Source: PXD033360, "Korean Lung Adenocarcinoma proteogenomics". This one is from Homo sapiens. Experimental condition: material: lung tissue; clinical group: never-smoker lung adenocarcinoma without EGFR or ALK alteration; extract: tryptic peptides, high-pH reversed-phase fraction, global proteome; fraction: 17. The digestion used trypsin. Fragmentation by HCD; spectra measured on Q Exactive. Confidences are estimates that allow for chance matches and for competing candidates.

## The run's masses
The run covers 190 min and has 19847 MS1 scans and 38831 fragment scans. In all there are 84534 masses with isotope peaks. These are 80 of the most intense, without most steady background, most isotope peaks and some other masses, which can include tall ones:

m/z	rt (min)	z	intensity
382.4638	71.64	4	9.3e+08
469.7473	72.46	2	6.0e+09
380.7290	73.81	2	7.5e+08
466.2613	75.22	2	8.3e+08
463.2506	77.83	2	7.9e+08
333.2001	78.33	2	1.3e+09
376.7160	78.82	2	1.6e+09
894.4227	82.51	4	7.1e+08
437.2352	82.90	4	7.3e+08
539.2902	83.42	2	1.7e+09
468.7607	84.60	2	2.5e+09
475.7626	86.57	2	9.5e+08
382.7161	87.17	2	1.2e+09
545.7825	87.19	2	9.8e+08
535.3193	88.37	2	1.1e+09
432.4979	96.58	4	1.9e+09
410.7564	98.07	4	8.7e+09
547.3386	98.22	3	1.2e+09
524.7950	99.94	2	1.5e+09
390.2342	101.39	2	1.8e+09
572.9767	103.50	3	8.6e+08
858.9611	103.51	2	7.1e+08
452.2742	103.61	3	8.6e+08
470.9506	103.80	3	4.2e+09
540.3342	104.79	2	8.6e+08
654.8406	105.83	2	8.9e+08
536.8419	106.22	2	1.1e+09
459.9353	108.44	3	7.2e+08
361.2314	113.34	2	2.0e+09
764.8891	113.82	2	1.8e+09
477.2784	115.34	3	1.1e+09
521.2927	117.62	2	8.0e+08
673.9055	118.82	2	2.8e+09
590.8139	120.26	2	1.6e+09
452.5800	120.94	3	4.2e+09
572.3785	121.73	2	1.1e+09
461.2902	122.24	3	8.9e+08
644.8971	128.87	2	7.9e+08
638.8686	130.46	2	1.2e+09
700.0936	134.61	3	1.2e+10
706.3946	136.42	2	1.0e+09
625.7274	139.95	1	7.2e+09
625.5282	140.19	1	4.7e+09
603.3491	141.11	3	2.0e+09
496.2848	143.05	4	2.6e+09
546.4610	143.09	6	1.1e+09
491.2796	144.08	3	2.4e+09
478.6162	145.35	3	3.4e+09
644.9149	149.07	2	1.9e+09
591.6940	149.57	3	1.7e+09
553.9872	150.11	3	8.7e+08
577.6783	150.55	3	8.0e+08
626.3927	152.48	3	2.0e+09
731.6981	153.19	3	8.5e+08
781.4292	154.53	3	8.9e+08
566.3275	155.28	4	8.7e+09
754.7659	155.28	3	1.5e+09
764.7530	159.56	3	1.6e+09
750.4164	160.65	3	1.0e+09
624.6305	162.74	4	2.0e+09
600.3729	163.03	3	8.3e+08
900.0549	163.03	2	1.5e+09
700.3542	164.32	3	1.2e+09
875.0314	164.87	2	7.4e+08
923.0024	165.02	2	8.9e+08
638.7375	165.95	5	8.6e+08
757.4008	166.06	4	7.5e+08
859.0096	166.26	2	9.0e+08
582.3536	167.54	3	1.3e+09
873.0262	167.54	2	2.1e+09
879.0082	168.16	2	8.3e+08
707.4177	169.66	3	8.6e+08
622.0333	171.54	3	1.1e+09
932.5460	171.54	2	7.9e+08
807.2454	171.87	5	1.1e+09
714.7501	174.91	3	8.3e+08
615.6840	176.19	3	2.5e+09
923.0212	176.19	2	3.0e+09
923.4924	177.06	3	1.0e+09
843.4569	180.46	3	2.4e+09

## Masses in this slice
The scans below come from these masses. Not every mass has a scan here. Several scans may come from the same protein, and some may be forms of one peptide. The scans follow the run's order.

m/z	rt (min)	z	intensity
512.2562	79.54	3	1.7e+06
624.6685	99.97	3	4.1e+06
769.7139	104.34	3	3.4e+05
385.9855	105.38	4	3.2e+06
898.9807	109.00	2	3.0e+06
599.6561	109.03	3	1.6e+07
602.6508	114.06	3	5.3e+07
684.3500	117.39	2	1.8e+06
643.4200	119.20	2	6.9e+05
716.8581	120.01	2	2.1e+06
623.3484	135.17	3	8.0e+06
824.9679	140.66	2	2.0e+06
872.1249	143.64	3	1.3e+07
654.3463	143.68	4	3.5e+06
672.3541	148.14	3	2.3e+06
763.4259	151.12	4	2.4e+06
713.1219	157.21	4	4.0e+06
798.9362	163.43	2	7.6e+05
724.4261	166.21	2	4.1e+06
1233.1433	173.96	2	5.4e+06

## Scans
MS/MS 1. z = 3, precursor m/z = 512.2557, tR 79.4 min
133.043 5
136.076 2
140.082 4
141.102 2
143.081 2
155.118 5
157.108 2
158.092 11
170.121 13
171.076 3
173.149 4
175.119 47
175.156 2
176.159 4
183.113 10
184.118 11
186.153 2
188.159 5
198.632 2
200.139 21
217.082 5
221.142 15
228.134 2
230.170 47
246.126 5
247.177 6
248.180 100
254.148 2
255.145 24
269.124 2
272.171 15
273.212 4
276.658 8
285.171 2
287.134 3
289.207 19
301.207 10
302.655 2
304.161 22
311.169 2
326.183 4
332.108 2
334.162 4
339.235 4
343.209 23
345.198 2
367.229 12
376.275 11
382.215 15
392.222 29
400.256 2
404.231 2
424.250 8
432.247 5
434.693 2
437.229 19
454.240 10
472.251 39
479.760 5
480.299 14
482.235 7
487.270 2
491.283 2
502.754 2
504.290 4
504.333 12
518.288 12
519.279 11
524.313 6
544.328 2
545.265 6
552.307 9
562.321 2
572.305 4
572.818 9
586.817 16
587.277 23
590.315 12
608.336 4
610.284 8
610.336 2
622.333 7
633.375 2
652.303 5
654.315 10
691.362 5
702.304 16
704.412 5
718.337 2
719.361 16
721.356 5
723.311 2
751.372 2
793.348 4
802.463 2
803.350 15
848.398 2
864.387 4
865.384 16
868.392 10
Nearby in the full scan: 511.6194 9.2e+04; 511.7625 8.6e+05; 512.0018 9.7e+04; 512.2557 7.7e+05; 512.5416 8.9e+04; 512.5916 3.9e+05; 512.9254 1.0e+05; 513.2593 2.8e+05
What each peak is: 175.12 y1 +R, 272.17 y2 +P, 343.21 y3 +A, 472.25 y4 +E, 587.28 y5 +D, 702.30 y6 +D, 803.35 y7 +T, 544.33 b3 +(tmt)-NLS, 157.11 y1-H2O, 158.09 y1-NH3, 255.15 y2-NH3, 326.18 y3-NH3, 454.24 y4-H2O, 332.11 internal-TDD, 230.17 tag ion
First choice: (tmt)-NLSSTTDDEAPR
P(correct): 0.99
Protein: Ladinin-1 (LAD1, O00515)

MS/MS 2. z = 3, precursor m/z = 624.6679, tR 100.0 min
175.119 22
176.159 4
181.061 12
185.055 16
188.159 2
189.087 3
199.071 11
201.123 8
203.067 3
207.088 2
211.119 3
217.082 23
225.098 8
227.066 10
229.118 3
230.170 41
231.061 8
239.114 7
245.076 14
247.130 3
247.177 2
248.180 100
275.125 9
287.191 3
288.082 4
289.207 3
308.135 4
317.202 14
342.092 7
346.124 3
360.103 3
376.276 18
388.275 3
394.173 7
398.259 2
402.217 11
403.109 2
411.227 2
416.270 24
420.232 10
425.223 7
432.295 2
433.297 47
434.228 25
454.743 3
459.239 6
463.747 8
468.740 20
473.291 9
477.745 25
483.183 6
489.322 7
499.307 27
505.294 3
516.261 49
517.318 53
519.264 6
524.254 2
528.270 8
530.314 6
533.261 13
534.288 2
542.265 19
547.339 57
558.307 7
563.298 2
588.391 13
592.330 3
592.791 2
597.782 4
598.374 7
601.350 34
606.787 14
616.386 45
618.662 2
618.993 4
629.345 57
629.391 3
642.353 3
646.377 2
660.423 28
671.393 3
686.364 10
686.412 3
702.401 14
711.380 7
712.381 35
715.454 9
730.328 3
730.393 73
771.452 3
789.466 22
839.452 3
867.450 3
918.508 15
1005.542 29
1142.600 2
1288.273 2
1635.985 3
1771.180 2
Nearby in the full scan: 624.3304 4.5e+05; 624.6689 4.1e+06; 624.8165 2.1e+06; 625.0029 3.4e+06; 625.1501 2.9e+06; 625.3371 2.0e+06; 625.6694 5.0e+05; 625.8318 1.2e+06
What each peak is: 376.28 y1 +K(tmt), 433.30 y2 +G, 547.34 y3 +N, 660.42 y4 +I, 789.47 y5 +E, 918.51 y6 +E, 1005.54 y7 +S, 1142.60 y8 +H, 287.19 b1 +(tmt)-G, 402.22 b2 +D, 459.24 b3 +G, 516.26 b4 +G, 629.35 b5 +I, 730.39 b6 +T, 867.45 b7 +H, 434.23 b7 2+, 477.75 b8 2+ +S, 542.27 b9 2+ +E, 606.79 b10 2+ +E, 416.27 y2-NH3, 530.31 y3-NH3, 771.45 y5-H2O, 712.38 b6-H2O, 425.22 b7-H2O 2+, 468.74 b8-H2O 2+, 533.26 b9-H2O 2+, 597.78 b10-H2O 2+, 601.35 a5, 702.40 a6, 839.45 a7, 618.66 precursor-H2O 3+, 618.99 precursor-NH3 3+, 189.09 internal-SE-CO, 199.07 internal-SE-H2O, 207.09 internal-HS-H2O, 211.12 internal-TH-CO, 217.08 internal-SE, 225.10 internal-HS, 239.11 internal-TH, 346.12 internal-SEE, 483.18 internal-HSEE, 230.17 tag ion
First choice: (tmt)-GDGGITHSEEINGK(tmt)
P(correct): 0.99
Protein: Breast carcinoma-amplified sequence 1 (BCAS1, O75363)

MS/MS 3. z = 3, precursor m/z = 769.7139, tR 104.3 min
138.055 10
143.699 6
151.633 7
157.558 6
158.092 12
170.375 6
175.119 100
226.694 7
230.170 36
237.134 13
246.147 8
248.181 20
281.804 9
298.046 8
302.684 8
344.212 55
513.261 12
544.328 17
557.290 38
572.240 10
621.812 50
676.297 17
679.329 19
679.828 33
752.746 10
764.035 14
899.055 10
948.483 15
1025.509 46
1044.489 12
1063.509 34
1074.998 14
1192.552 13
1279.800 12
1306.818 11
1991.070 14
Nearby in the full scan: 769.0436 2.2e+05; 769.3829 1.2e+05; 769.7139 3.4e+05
What each peak is: 175.12 y1 +R, 676.30 y6, 557.29 y10 2+, 621.81 y11 2+ +E, 679.33 y12 2+ +D, 344.21 b1 +(tmt)-N, 544.33 b3 +LS, 948.48 b7, 1063.51 b8 +D, 1192.55 b9 +E, 158.09 y1-NH3, 572.24 y5-NH3, 1025.51 y9-NH3, 513.26 y9-NH3 2+, 230.17 tag ion, 679.83 y12 2+ iso1
First choice: (tmt)-NLSSTTDDEAPRLSQNGDR with an M+2 precursor
P(correct): 0.90
Protein: Ladinin-1 (LAD1, O00515)

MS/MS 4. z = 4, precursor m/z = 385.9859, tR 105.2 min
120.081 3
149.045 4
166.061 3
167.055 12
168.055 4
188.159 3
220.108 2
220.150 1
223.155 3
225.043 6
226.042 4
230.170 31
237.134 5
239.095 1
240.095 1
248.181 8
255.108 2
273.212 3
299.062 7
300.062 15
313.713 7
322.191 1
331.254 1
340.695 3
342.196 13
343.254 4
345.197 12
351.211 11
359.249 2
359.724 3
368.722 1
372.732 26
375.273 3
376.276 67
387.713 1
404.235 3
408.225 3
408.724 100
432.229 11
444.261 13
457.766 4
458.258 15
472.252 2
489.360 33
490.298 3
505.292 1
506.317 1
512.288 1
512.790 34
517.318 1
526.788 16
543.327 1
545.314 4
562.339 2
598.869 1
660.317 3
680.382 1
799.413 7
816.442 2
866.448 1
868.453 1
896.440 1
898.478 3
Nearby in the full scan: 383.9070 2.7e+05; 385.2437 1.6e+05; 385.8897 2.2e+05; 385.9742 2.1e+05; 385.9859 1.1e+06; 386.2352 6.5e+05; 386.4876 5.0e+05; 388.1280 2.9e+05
What each peak is: 376.28 y1 +K(tmt), 489.36 y2 +I, 313.71 y3 2+ +H, 598.87 y8 2+, 345.20 b1 +(tmt)-D, 432.23 b2 +S, 545.31 b3 +I, 351.21 b4 2+ +R, 816.44 b5 +D, 408.72 b5 2+, 458.26 b6 2+ +V, 526.79 b7 2+ +H, 359.25 y1-NH3, 490.30 y6-NH3 2+, 799.41 b5-NH3, 898.48 b6-NH3, 404.24 a2, 517.32 a3, 237.13 internal-VH, 472.25 internal-SIRD, 230.17 tag ion
First choice: (tmt)-DSIRDVHIK(tmt)
P(correct): 0.99
Protein: 5'-nucleotidase domain-containing protein 3 (NT5DC3, Q86UY8)

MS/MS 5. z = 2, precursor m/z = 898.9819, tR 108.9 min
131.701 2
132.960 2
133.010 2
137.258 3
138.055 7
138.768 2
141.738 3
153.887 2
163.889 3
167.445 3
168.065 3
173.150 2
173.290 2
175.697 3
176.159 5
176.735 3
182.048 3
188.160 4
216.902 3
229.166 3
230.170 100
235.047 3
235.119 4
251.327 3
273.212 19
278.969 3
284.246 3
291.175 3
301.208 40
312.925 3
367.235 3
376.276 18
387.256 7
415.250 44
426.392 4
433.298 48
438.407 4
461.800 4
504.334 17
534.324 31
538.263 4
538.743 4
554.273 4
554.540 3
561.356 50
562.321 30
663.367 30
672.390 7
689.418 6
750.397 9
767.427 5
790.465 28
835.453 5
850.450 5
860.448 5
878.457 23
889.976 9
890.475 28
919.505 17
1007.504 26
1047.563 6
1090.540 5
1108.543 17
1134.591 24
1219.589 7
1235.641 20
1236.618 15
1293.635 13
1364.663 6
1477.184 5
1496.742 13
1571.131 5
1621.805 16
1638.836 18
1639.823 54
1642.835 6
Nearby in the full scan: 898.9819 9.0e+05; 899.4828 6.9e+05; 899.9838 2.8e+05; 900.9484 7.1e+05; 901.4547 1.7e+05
What each peak is: 376.28 y1 +K(tmt), 433.30 y2 +G, 504.33 y3 +A, 561.36 y4 +G, 689.42 y5 +Q, 790.47 y6 +T, 919.51 y7 +E, 1047.56 y8 +Q, 1134.59 y9 +S, 1235.64 y10 +T, 1496.74 y12 +NF, 301.21 b1 +(tmt)-A, 415.25 b2 +N, 562.32 b3 +F, 663.37 b4 +T, 750.40 b5 +S, 878.46 b6 +Q, 1007.50 b7 +E, 1108.54 b8 +T, 1236.62 b9 +Q, 1293.64 b10 +G, 1364.66 b11 +A, 672.39 y5-NH3, 860.45 b6-H2O, 1090.54 b8-H2O, 1219.59 b9-NH3, 273.21 a1, 387.26 a2, 534.32 a3, 889.98 precursor-H2O 2+, 890.48 precursor-NH3 2+, 230.17 tag ion
First choice: (tmt)-ANFTSQETQGAGK(tmt)
P(correct): 0.99
Protein: Breast carcinoma-amplified sequence 1 (BCAS1, O75363)

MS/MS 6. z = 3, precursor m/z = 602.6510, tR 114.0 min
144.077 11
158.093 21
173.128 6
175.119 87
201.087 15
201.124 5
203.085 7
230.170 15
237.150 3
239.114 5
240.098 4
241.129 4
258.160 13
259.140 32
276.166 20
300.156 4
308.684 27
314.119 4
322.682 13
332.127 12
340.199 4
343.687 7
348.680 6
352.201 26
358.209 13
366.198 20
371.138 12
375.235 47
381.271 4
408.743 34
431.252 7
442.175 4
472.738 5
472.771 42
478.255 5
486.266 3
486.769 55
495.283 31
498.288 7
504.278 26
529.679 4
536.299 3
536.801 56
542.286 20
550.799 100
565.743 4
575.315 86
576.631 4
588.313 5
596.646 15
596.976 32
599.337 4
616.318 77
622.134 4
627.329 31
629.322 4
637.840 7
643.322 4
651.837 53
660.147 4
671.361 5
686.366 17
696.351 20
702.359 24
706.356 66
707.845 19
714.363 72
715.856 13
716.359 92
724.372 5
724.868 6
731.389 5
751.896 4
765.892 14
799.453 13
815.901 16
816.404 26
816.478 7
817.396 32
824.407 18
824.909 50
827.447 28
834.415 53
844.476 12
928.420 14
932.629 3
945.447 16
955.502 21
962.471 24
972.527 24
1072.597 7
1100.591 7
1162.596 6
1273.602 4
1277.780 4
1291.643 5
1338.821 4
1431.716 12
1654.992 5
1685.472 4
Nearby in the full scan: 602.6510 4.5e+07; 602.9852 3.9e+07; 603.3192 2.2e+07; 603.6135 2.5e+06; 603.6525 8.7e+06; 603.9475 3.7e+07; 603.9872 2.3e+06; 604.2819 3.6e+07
What each peak is: 175.12 y1 +R, 276.17 y2 +T, 375.24 y3 +V, 504.28 y4 +E, 575.32 y5 +A, 706.36 y6 +M, 834.42 y7 +Q, 962.47 y8 +Q, 1162.60 y10 +SL, 1291.64 y11 +E, 724.37 y12 2+ +R, 258.16 b2 2+ +(tmt)-ER, 322.68 b3 2+ +E, 731.39 b4 +S, 366.20 b4 2+, 844.48 b5 +L, 972.53 b6 +Q, 486.77 b6 2+, 1100.59 b7 +Q, 550.80 b7 2+, 616.32 b8 2+ +M, 651.84 b9 2+ +A, 1431.72 b10 +E, 716.36 b10 2+, 765.89 b11 2+ +V, 158.09 y1-NH3, 259.14 y2-NH3, 358.21 y3-NH3, 486.27 y4-H2O, 945.45 y8-NH3, 472.74 y8-H2O 2+, 715.86 y12-NH3 2+, 498.29 b2-NH3, 627.33 b3-NH3, 714.36 b4-NH3, 827.45 b5-NH3, 955.50 b6-NH3, 478.26 b6-NH3 2+, 542.29 b7-NH3 2+, 643.32 b9-NH3 2+, 707.85 b10-NH3 2+, 816.48 a5, 1072.60 a7, 596.65 precursor-H2O 3+, 596.98 precursor-NH3 3+, 173.13 internal-SL-CO, 201.09 internal-AE, 201.12 internal-SL, 203.09 internal-MA, 300.16 internal-AEV, 314.12 internal-MAE-H2O, 332.13 internal-MAE, 230.17 tag ion, 724.87 y12 2+ iso1
First choice: (tmt)-ERESLQQMAEVTR
P(correct): 0.99
Protein: Glucosidase 2 subunit beta (PRKCSH, P14314)

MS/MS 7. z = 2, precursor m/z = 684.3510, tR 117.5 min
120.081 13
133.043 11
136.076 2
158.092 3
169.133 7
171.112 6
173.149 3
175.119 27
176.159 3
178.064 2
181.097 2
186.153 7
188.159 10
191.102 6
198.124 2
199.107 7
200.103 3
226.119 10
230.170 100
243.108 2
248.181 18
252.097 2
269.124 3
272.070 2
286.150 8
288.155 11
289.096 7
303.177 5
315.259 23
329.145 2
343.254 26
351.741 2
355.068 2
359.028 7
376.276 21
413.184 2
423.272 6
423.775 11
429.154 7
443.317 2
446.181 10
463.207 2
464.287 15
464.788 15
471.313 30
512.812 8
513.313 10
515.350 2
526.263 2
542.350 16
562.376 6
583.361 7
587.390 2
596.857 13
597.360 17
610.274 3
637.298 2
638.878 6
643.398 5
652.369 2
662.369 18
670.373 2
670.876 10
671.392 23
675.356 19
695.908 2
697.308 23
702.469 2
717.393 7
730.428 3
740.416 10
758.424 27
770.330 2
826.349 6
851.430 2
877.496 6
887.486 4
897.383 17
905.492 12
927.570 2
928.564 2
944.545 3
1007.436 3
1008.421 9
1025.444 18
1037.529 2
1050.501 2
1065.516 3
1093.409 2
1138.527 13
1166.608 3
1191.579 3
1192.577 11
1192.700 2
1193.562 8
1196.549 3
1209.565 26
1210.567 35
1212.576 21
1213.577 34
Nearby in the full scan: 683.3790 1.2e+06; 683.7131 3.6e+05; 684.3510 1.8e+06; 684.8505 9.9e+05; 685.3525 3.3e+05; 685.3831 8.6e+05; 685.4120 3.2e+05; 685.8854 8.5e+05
What each peak is: 175.12 y1 +R, 303.18 y2 +Q, 463.21 y3 +C(cam), 610.27 y4 +F, 697.31 y5 +S, 826.35 y6 +E, 897.38 y7 +A, 1025.44 y8 +Q, 343.25 b1 +(tmt)-L, 471.31 b2 +Q, 542.35 b3 +A, 671.39 b4 +E, 758.42 b5 +S, 905.49 b6 +F, 1065.52 b7 +C(cam), 158.09 y1-NH3, 286.15 y2-NH3, 446.18 y3-NH3, 1007.44 y8-H2O, 1008.42 y8-NH3, 740.42 b5-H2O, 887.49 b6-H2O, 315.26 a1, 443.32 a2, 643.40 a4, 730.43 a5, 877.50 a6, 1037.53 a7, 329.15 internal-QAE, 120.08 imm F, 133.04 imm C(cam), 230.17 tag ion
First choice: (tmt)-LQAESFC(cam)QR
P(correct): 0.99
Protein: Dedicator of cytokinesis protein 8 (DOCK8, Q8NF50)

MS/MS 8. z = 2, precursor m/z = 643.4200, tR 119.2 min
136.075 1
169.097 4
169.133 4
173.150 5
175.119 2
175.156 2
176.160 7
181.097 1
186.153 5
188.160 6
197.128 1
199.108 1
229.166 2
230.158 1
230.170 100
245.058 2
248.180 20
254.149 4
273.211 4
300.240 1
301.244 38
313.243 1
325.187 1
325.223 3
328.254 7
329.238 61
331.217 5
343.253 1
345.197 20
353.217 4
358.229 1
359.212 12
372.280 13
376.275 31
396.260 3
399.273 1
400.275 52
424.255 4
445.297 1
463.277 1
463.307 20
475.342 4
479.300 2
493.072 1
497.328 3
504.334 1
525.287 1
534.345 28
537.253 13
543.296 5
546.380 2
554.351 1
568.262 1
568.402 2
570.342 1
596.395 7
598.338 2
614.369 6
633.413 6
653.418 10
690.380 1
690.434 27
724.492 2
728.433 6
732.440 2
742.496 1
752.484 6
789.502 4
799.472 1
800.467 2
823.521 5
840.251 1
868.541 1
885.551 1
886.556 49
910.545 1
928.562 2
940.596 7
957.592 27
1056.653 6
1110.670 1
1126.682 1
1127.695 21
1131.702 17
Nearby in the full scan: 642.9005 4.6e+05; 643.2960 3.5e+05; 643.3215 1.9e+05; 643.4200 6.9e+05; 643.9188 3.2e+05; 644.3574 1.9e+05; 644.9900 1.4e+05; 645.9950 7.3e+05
What each peak is: 376.28 y1 +K(tmt), 463.31 y2 +S, 534.35 y3 +A, 633.41 y4 +V, 690.43 y5 +G, 789.50 y6 +V, 886.56 y7 +P, 957.59 y8 +A, 479.30 y8 2+, 329.24 b1 +(tmt)-V, 400.28 b2 +A, 497.33 b3 +P, 596.40 b4 +V, 653.42 b5 +G, 752.48 b6 +V, 823.52 b7 +A, 445.30 y2-H2O, 868.54 y7-H2O, 301.24 a1, 372.28 a2, 568.40 a4, 724.49 a6, 169.10 internal-AP, 169.13 internal-PV-CO, 197.13 internal-PV, 254.15 internal-PVG, 325.19 internal-APVG, 353.22 internal-PVGV, 424.26 internal-PVGVA, 230.17 tag ion
First choice: (tmt)-VAPVGVASK(tmt)
P(correct): 0.90
Protein: Ladinin-1 (LAD1, O00515)

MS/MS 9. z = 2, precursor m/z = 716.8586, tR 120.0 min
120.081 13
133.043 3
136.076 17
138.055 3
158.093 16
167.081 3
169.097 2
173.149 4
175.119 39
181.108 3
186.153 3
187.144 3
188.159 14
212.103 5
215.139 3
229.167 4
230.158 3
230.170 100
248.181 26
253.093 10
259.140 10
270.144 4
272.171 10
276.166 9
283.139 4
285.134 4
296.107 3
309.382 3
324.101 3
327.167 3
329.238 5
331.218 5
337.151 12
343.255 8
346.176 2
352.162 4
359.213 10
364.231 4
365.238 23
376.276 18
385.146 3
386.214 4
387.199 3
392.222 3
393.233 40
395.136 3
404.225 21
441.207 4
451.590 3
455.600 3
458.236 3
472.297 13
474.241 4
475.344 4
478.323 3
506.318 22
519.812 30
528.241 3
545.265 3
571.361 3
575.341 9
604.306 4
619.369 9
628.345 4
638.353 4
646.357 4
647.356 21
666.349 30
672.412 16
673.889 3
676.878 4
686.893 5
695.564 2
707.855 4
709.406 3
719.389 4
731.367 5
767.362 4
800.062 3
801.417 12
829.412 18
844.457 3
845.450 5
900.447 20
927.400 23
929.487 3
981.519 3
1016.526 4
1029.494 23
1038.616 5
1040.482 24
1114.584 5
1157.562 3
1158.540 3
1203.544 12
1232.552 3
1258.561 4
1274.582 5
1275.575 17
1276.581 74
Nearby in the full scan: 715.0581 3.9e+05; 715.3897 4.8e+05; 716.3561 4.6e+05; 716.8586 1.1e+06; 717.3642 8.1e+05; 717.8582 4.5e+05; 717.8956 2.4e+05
What each peak is: 175.12 y1 +R, 276.17 y2 +T, 404.23 y3 +Q, 604.31 y5 +AE, 767.36 y6 +Y, 927.40 y7 +C(cam), 1040.48 y8 +I, 393.23 b1 +(tmt)-Y, 506.32 b2 +I, 666.35 b3 +C(cam), 829.41 b4 +Y, 900.45 b5 +A, 1029.49 b6 +E, 158.09 y1-NH3, 259.14 y2-NH3, 386.21 y3-H2O, 387.20 y3-NH3, 365.24 a1, 478.32 a2, 638.35 a3, 801.42 a4, 707.86 precursor-H2O 2+, 395.14 internal-C(cam)YA, 133.04 imm C(cam), 136.08 imm Y, 230.17 tag ion
First choice: (tmt)-YIC(cam)YAEQTR
P(correct): 0.99
Protein: 5'-nucleotidase domain-containing protein 3 (NT5DC3, Q86UY8)

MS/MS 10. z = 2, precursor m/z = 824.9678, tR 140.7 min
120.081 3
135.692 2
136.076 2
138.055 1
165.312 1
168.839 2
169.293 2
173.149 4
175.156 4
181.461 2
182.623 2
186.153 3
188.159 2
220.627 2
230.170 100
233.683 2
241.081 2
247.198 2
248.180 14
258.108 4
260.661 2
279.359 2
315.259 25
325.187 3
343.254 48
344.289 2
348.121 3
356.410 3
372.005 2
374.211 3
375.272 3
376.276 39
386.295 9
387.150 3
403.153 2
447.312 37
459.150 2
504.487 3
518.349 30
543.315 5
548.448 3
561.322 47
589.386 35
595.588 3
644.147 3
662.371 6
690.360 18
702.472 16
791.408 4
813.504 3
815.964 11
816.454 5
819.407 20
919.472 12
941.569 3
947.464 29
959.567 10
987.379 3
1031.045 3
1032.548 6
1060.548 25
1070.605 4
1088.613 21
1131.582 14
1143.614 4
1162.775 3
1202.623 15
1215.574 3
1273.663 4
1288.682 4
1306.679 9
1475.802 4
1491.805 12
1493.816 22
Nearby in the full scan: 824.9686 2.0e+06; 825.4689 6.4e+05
What each peak is: 376.28 y1 +K(tmt), 447.31 y2 +A, 518.35 y3 +A, 589.39 y4 +A, 702.47 y5 +L, 959.57 y7 +EQ, 1088.61 y8 +E, 1306.68 y9 +W(diox), 343.25 b1 +(tmt)-L, 561.32 b2 +W(diox), 690.36 b3 +E, 819.41 b4 +E, 947.46 b5 +Q, 1060.55 b6 +L, 1131.58 b7 +A, 1202.62 b8 +A, 1273.66 b9 +A, 813.50 y6-NH3, 1070.61 y8-H2O, 1288.68 y9-H2O, 543.32 b2-H2O, 315.26 a1, 662.37 a3, 791.41 a4, 919.47 a5, 1032.55 a6, 815.96 precursor-H2O 2+, 816.45 precursor-NH3 2+, 258.11 internal-EQ, 348.12 internal-W(diox)E, 387.15 internal-EEQ, 230.17 tag ion
First choice: (tmt)-LW(diox)EEQLAAAK(tmt)
P(correct): 0.90
Protein: Glucosidase 2 subunit beta (PRKCSH, P14314)

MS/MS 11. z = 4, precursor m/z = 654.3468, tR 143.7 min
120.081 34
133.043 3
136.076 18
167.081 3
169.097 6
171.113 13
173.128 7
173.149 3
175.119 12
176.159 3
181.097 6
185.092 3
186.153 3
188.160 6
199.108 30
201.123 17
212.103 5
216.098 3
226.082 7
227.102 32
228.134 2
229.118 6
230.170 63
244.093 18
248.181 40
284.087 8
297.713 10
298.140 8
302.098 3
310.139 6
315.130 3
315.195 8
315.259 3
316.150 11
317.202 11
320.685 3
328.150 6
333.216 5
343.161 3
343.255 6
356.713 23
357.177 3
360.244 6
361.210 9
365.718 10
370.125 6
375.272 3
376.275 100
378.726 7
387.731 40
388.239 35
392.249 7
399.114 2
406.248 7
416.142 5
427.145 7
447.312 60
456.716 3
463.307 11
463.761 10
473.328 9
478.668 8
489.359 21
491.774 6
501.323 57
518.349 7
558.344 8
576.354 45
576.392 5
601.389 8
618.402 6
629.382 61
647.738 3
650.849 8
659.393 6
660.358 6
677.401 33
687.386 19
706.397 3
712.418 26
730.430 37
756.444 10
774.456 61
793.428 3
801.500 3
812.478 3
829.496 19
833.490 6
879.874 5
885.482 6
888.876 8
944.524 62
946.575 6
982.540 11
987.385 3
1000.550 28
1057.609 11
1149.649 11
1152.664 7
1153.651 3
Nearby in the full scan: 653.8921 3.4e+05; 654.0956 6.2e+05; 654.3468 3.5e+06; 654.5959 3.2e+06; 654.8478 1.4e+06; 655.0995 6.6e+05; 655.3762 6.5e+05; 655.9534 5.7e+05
What each peak is: 376.28 y1 +K(tmt), 447.31 y2 +A, 576.35 y3 +E, 677.40 y4 +T, 774.46 y5 +P, 387.73 y5 2+, 1000.55 y7 +PE, 317.20 b1 +(tmt)-S, 388.24 b2 +A, 501.32 b3 +L, 629.38 b4 +Q, 730.43 b5 +T, 829.50 b6 +V, 944.52 b7 +D, 1057.61 b8 +L, 558.34 y3-H2O, 659.39 y4-H2O, 756.44 y5-H2O, 378.73 y5-H2O 2+, 885.48 y6-H2O, 982.54 y7-H2O, 491.77 y7-H2O 2+, 712.42 b5-H2O, 812.48 b6-NH3, 1153.65 b9-H2O, 360.24 a2, 473.33 a3, 601.39 a4, 801.50 a6, 169.10 internal-AP, 171.11 internal-PT-CO, 173.13 internal-TV-CO, 181.10 internal-PT-H2O, 199.11 internal-PT, 201.12 internal-TV, 216.10 internal-NE-CO, 226.08 internal-NE-H2O, 227.10 internal-PE, 228.13 internal-LN, 229.12 internal-DL, 244.09 internal-NE, 284.09 internal-EGD-H2O, 298.14 internal-APE, 302.10 internal-EGD, 310.14 internal-EPT-H2O, 315.13 internal-GDAA, 316.15 internal-TVD, 328.15 internal-EPT, 343.16 internal-DLN, 357.18 internal-LNE, 416.14 internal-NEGD, 230.17 tag ion
First choice: (tmt)-SALQTVDLNEGDAAPEPTEAK(tmt)
P(correct): 0.99
Protein: Breast carcinoma-amplified sequence 1 (BCAS1, O75363)

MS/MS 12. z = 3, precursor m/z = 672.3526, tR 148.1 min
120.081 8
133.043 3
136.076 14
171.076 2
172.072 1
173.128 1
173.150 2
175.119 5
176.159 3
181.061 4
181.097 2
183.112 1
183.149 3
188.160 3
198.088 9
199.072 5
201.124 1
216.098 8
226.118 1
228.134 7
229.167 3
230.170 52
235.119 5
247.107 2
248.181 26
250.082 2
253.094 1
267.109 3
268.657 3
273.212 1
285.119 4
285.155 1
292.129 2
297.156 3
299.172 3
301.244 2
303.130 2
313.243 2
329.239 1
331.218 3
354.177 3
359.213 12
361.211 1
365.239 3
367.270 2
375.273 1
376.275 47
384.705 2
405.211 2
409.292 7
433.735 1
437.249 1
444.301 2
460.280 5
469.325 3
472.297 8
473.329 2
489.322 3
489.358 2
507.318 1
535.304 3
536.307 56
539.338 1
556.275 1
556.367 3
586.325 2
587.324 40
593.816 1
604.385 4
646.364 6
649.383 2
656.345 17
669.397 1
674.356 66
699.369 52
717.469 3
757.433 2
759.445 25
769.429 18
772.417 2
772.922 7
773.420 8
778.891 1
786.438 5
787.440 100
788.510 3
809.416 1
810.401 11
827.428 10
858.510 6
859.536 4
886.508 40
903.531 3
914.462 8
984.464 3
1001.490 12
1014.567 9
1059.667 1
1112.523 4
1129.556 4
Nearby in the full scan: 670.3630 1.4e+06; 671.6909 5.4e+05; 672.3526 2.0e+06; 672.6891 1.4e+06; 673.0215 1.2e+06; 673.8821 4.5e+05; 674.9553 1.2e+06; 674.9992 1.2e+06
What each peak is: 376.28 y1 +K(tmt), 536.31 y2 +C(cam), 268.66 y2 2+, 699.37 y3 +Y, 827.43 y4 +Q, 914.46 y5 +S, 1001.49 y6 +S, 1129.56 y7 +Q, 359.21 b1 +(tmt)-E, 472.30 b2 +L, 587.32 b3 +D, 674.36 b4 +S, 787.44 b5 +L, 886.51 b6 +V, 1014.57 b7 +Q, 809.42 y4-H2O, 810.40 y4-NH3, 984.46 y6-NH3, 1112.52 y7-NH3, 556.28 y7-H2O 2+, 656.35 b4-H2O, 769.43 b5-H2O, 331.22 a1, 444.30 a2, 646.36 a4, 759.45 a5, 858.51 a6, 173.13 internal-SL-CO, 183.11 internal-SL-H2O, 198.09 internal-QS-H2O, 201.12 internal-SL, 216.10 internal-QS, 228.13 internal-VQ, 285.12 internal-QSS-H2O, 292.13 internal-QY, 303.13 internal-QSS, 133.04 imm C(cam), 136.08 imm Y, 230.17 tag ion
First choice: (tmt)-ELDSLVQSSQYC(cam)K(tmt)
P(correct): 0.99
Protein: Isoform 4 of Tetratricopeptide repeat protein 39A (TTC39A, Q5SRH9-4) (or a close relative)

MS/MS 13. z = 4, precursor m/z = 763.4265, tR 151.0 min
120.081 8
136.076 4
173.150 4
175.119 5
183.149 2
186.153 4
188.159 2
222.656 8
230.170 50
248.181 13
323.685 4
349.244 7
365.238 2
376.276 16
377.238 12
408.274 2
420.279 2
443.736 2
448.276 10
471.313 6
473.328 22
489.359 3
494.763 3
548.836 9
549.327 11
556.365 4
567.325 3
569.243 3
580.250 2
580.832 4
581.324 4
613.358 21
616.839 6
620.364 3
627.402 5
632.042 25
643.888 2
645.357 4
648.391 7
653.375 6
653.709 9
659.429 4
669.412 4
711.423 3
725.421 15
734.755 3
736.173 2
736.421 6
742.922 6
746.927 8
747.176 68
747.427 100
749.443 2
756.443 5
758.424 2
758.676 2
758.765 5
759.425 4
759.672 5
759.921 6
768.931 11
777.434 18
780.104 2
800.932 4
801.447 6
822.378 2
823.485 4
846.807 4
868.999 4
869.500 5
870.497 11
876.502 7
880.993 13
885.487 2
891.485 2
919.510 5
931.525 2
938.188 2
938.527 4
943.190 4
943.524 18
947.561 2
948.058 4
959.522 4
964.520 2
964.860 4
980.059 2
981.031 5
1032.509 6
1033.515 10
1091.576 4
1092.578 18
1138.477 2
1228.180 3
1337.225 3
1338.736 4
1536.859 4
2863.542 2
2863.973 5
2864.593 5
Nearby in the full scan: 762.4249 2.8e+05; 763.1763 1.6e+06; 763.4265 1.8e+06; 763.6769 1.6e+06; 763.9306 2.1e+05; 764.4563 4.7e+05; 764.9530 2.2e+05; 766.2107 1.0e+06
What each peak is: 376.28 y1 +K(tmt), 473.33 y2 +P, 620.36 y3 +M(ox), 580.83 y8 2+, 645.36 y9 2+ +E, 800.93 y12 2+ +PVD, 653.38 y13 3+ +K(tmt), 758.42 y16 3+ +VTD, 1337.23 y20 2+, 377.24 b1 +(tmt)-F, 448.28 b2 +A, 549.33 b3 +T, 648.39 b4 +V, 777.43 b5 +E, 876.50 b6 +V, 1092.58 b8 +TD, 725.42 b9 2+ +K(tmt), 823.49 b11 2+ +PV, 880.99 b12 2+ +D, 981.03 b14 2+ +EA, 556.37 y3-CH4SO, 627.40 y4-CH4SO, 756.44 y5-CH4SO, 548.84 y8-CH4SO 2+, 613.36 y9-CH4SO 2+, 1536.86 y12-CH4SO, 768.93 y12-CH4SO 2+, 759.43 b5-H2O, 349.24 a1, 420.28 a2, 749.44 a5, 747.18 precursor-CH4SO 4+, 758.68 precursor-H2O 4+, 669.41 internal-DK(tmt)PV, 120.08 imm F, 230.17 tag ion, 653.71 y13 3+ iso1, 747.43 precursor-CH4SO 4+ iso1, 758.77 y16 3+ iso1
First choice: (tmt)-FATVEVTDK(tmt)PVDEALREAM(ox)PK(tmt) with an M+1 precursor
P(correct): 0.98
Protein: Heme-binding protein 1 (HEBP1, Q9NRV9)

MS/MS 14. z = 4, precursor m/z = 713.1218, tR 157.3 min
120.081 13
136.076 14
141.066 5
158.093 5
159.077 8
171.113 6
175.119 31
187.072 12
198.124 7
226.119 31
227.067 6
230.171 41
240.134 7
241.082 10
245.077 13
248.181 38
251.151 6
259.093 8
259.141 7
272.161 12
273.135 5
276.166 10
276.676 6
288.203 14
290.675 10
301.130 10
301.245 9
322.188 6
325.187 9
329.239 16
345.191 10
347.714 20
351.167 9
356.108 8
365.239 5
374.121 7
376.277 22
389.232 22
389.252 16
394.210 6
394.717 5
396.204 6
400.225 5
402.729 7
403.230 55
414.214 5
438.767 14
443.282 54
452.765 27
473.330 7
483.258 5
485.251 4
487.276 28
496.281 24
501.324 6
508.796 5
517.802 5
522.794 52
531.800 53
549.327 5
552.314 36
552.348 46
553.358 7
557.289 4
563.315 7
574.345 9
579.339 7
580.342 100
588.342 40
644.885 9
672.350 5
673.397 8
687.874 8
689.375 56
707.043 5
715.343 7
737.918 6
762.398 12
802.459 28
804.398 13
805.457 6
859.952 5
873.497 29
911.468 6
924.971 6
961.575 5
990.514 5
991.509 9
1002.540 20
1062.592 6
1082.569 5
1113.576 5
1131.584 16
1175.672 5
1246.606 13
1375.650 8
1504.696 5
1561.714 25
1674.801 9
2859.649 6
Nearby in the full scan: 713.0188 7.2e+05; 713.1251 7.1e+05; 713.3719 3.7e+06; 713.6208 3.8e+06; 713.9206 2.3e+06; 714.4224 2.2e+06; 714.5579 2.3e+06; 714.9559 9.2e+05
What each peak is: 175.12 y1 +R, 276.17 y2 +T, 389.25 y3 +L, 552.31 y4 +Y, 689.38 y5 +H, 345.19 y5 2+, 802.46 y6 +L, 873.50 y7 +A, 1002.54 y8 +E, 1131.58 y9 +E, 1246.61 y10 +D, 1375.65 y11 +E, 1504.70 y12 +E, 1561.71 y13 +G, 1674.80 y14 +L, 329.24 b1 +(tmt)-V, 443.28 b2 +N, 580.34 b3 +H, 290.68 b3 2+, 805.46 b5 +PQ, 403.23 b5 2+, 452.77 b6 2+ +V, 496.28 b7 2+ +S, 1062.59 b8 +A, 531.80 b8 2+, 1175.67 b9 +L, 588.34 b9 2+, 644.89 b10 2+ +L, 673.40 b11 2+ +G, 737.92 b12 2+ +E, 859.95 b14 2+ +ED, 158.09 y1-NH3, 259.14 y2-NH3, 672.35 y5-NH3, 1113.58 y9-H2O, 557.29 y9-H2O 2+, 563.32 b3-NH3, 394.72 b5-NH3 2+, 487.28 b7-H2O 2+, 522.79 b8-H2O 2+, 579.34 b9-H2O 2+, 301.25 a1, 552.35 a3, 141.07 internal-SA-H2O, 159.08 internal-SA, 171.11 internal-LG, 187.07 internal-GE, 198.12 internal-PQ-CO, 226.12 internal-PQ, 227.07 internal-ED-H2O, 241.08 internal-EE-H2O, 245.08 internal-ED, 251.15 internal-LH, 259.09 internal-EE, 272.16 internal-SAL, 273.14 internal-HY-CO, 301.13 internal-HY, 322.19 internal-ALH, 325.19 internal-PQV, 356.11 internal-EED-H2O, 374.12 internal-EED, 414.21 internal-LHY, 483.26 internal-PQVSA, 485.25 internal-ALHY, 136.08 imm Y, 230.17 tag ion
First choice: (tmt)-VNHPQVSALLGEEDEEALHYLTR
P(correct): 0.99
Protein: Protein SET (SET, Q01105)

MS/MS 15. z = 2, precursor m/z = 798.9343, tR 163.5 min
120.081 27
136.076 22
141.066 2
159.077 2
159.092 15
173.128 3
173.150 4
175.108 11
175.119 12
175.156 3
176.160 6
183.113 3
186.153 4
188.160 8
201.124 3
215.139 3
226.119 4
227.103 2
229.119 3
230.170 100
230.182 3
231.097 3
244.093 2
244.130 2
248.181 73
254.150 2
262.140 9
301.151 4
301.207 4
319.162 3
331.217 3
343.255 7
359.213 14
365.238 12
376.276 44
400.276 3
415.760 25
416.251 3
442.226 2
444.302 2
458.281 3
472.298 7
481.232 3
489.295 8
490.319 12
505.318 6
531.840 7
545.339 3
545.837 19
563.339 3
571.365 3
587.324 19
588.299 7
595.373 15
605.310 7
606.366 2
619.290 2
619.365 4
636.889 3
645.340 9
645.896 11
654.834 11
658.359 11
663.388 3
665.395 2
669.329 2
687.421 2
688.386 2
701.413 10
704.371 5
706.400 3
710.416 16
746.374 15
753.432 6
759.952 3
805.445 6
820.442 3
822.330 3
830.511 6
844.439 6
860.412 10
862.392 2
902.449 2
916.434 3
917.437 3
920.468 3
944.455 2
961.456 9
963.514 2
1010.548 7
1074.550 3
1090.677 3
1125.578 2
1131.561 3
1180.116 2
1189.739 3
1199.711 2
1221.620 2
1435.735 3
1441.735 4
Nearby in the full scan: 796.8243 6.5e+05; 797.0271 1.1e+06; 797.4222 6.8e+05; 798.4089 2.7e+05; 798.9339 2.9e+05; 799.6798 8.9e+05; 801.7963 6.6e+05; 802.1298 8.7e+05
What each peak is: 376.28 y1 +K(tmt), 505.32 y2 +E, 606.37 y3 +T, 753.43 y4 +F, 1010.55 y6 +AW, 1125.58 y7 +D, 359.21 b1 +(tmt)-E, 472.30 b2 +I, 587.32 b3 +D, 658.36 b4 +A, 844.44 b5 +W, 1074.55 b7-H2O, 331.22 a1, 444.30 a2, 120.08 imm F, 159.09 imm W, 230.17 tag ion
First choice: (tmt)-EIDAWFTEK(tmt)
P(correct): 0.99
Protein: Zinc fingers and homeoboxes protein 1 (ZHX1, Q9UKY1)

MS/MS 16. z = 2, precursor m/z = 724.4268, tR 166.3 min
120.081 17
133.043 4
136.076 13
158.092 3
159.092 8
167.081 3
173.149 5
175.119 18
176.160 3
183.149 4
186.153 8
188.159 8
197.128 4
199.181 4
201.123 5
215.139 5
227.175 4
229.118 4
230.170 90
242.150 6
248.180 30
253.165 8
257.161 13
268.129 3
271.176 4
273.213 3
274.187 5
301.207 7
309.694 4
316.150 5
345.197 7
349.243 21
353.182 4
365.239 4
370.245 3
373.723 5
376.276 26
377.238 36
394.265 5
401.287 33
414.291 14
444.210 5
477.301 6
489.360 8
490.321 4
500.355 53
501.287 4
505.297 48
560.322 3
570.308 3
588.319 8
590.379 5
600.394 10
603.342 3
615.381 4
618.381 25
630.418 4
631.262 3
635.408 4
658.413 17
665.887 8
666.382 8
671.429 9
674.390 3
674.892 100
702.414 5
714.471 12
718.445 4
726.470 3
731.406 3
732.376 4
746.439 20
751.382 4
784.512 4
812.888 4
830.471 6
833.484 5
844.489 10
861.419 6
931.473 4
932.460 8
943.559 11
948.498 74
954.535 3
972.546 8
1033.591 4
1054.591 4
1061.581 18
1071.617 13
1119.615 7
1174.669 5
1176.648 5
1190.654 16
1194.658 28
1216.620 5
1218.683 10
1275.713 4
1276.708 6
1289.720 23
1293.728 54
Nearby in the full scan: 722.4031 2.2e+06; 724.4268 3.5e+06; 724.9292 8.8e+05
What each peak is: 274.19 y2 +RV, 500.36 y4 +LL, 615.38 y5 +D, 702.41 y6 +S, 830.47 y7 +Q, 943.56 y8 +L, 1071.62 y9 +Q, 377.24 b1 +(tmt)-F, 505.30 b2 +Q, 618.38 b3 +L, 746.44 b4 +Q, 948.50 b6 +SD, 1061.58 b7 +L, 1174.67 b8 +L, 665.89 b9 2+ +R, 257.16 y2-NH3, 370.25 y3-NH3, 1054.59 y9-NH3, 931.47 b6-NH3, 349.24 a1, 477.30 a2, 718.45 a4, 1033.59 a7, 316.15 internal-SDL, 444.21 internal-LQSD, 120.08 imm F, 230.17 tag ion
First choice: (tmt)-FQLQSDLLRV
P(correct): 0.99
Protein: Galactose mutarotase (GALM, Q96C23)

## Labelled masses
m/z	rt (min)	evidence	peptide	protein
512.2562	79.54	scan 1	(tmt)-NLSSTTDDEAPR	LAD1
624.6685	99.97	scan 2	(tmt)-GDGGITHSEEINGK(tmt)	BCAS1
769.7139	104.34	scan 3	(tmt)-NLSSTTDDEAPRLSQNGDR with an M+2 precursor	LAD1
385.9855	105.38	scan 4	(tmt)-DSIRDVHIK(tmt)	NT5DC3
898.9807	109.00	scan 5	(tmt)-ANFTSQETQGAGK(tmt)	BCAS1
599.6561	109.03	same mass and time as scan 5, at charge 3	(tmt)-ANFTSQETQGAGK(tmt)	BCAS1
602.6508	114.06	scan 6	(tmt)-ERESLQQMAEVTR	PRKCSH
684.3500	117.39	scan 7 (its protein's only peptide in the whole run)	(tmt)-LQAESFC(cam)QR	DOCK8 (rests on one peptide)
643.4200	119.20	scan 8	(tmt)-VAPVGVASK(tmt)	LAD1
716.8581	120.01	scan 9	(tmt)-YIC(cam)YAEQTR	NT5DC3
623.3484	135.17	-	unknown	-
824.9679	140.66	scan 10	(tmt)-LW(diox)EEQLAAAK(tmt)	PRKCSH
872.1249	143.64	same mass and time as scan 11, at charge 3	(tmt)-SALQTVDLNEGDAAPEPTEAK(tmt)	BCAS1
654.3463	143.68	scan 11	(tmt)-SALQTVDLNEGDAAPEPTEAK(tmt)	BCAS1
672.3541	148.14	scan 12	(tmt)-ELDSLVQSSQYC(cam)K(tmt)	TTC39A (or a close relative)
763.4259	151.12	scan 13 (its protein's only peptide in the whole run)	(tmt)-FATVEVTDK(tmt)PVDEALREAM(ox)PK(tmt) with an M+1 precursor	HEBP1 (rests on one peptide)
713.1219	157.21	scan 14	(tmt)-VNHPQVSALLGEEDEEALHYLTR	SET
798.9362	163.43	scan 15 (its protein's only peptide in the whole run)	(tmt)-EIDAWFTEK(tmt)	ZHX1 (rests on one peptide)
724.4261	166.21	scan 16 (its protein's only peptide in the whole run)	(tmt)-FQLQSDLLRV	GALM (rests on one peptide)
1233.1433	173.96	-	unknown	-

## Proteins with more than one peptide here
- Scans 1, 3 and 8: 3 peptides of Ladinin-1 (LAD1, O00515). These scans cover residues 36-54 and 433-441 of its 517 residues.
- Scans 2, 5 and 11: 3 peptides of Breast carcinoma-amplified sequence 1 (BCAS1, O75363). These scans cover residues 326-338, 411-431 and 454-467 of its 584 residues.
- Scans 4 and 9: 2 peptides of 5'-nucleotidase domain-containing protein 3 (NT5DC3, Q86UY8). These scans cover residues 252-260 and 274-282 of its 548 residues.
- Scans 6 and 10: 2 peptides of Glucosidase 2 subunit beta (PRKCSH, P14314). These scans cover residues 123-135 and 197-206 of its 528 residues.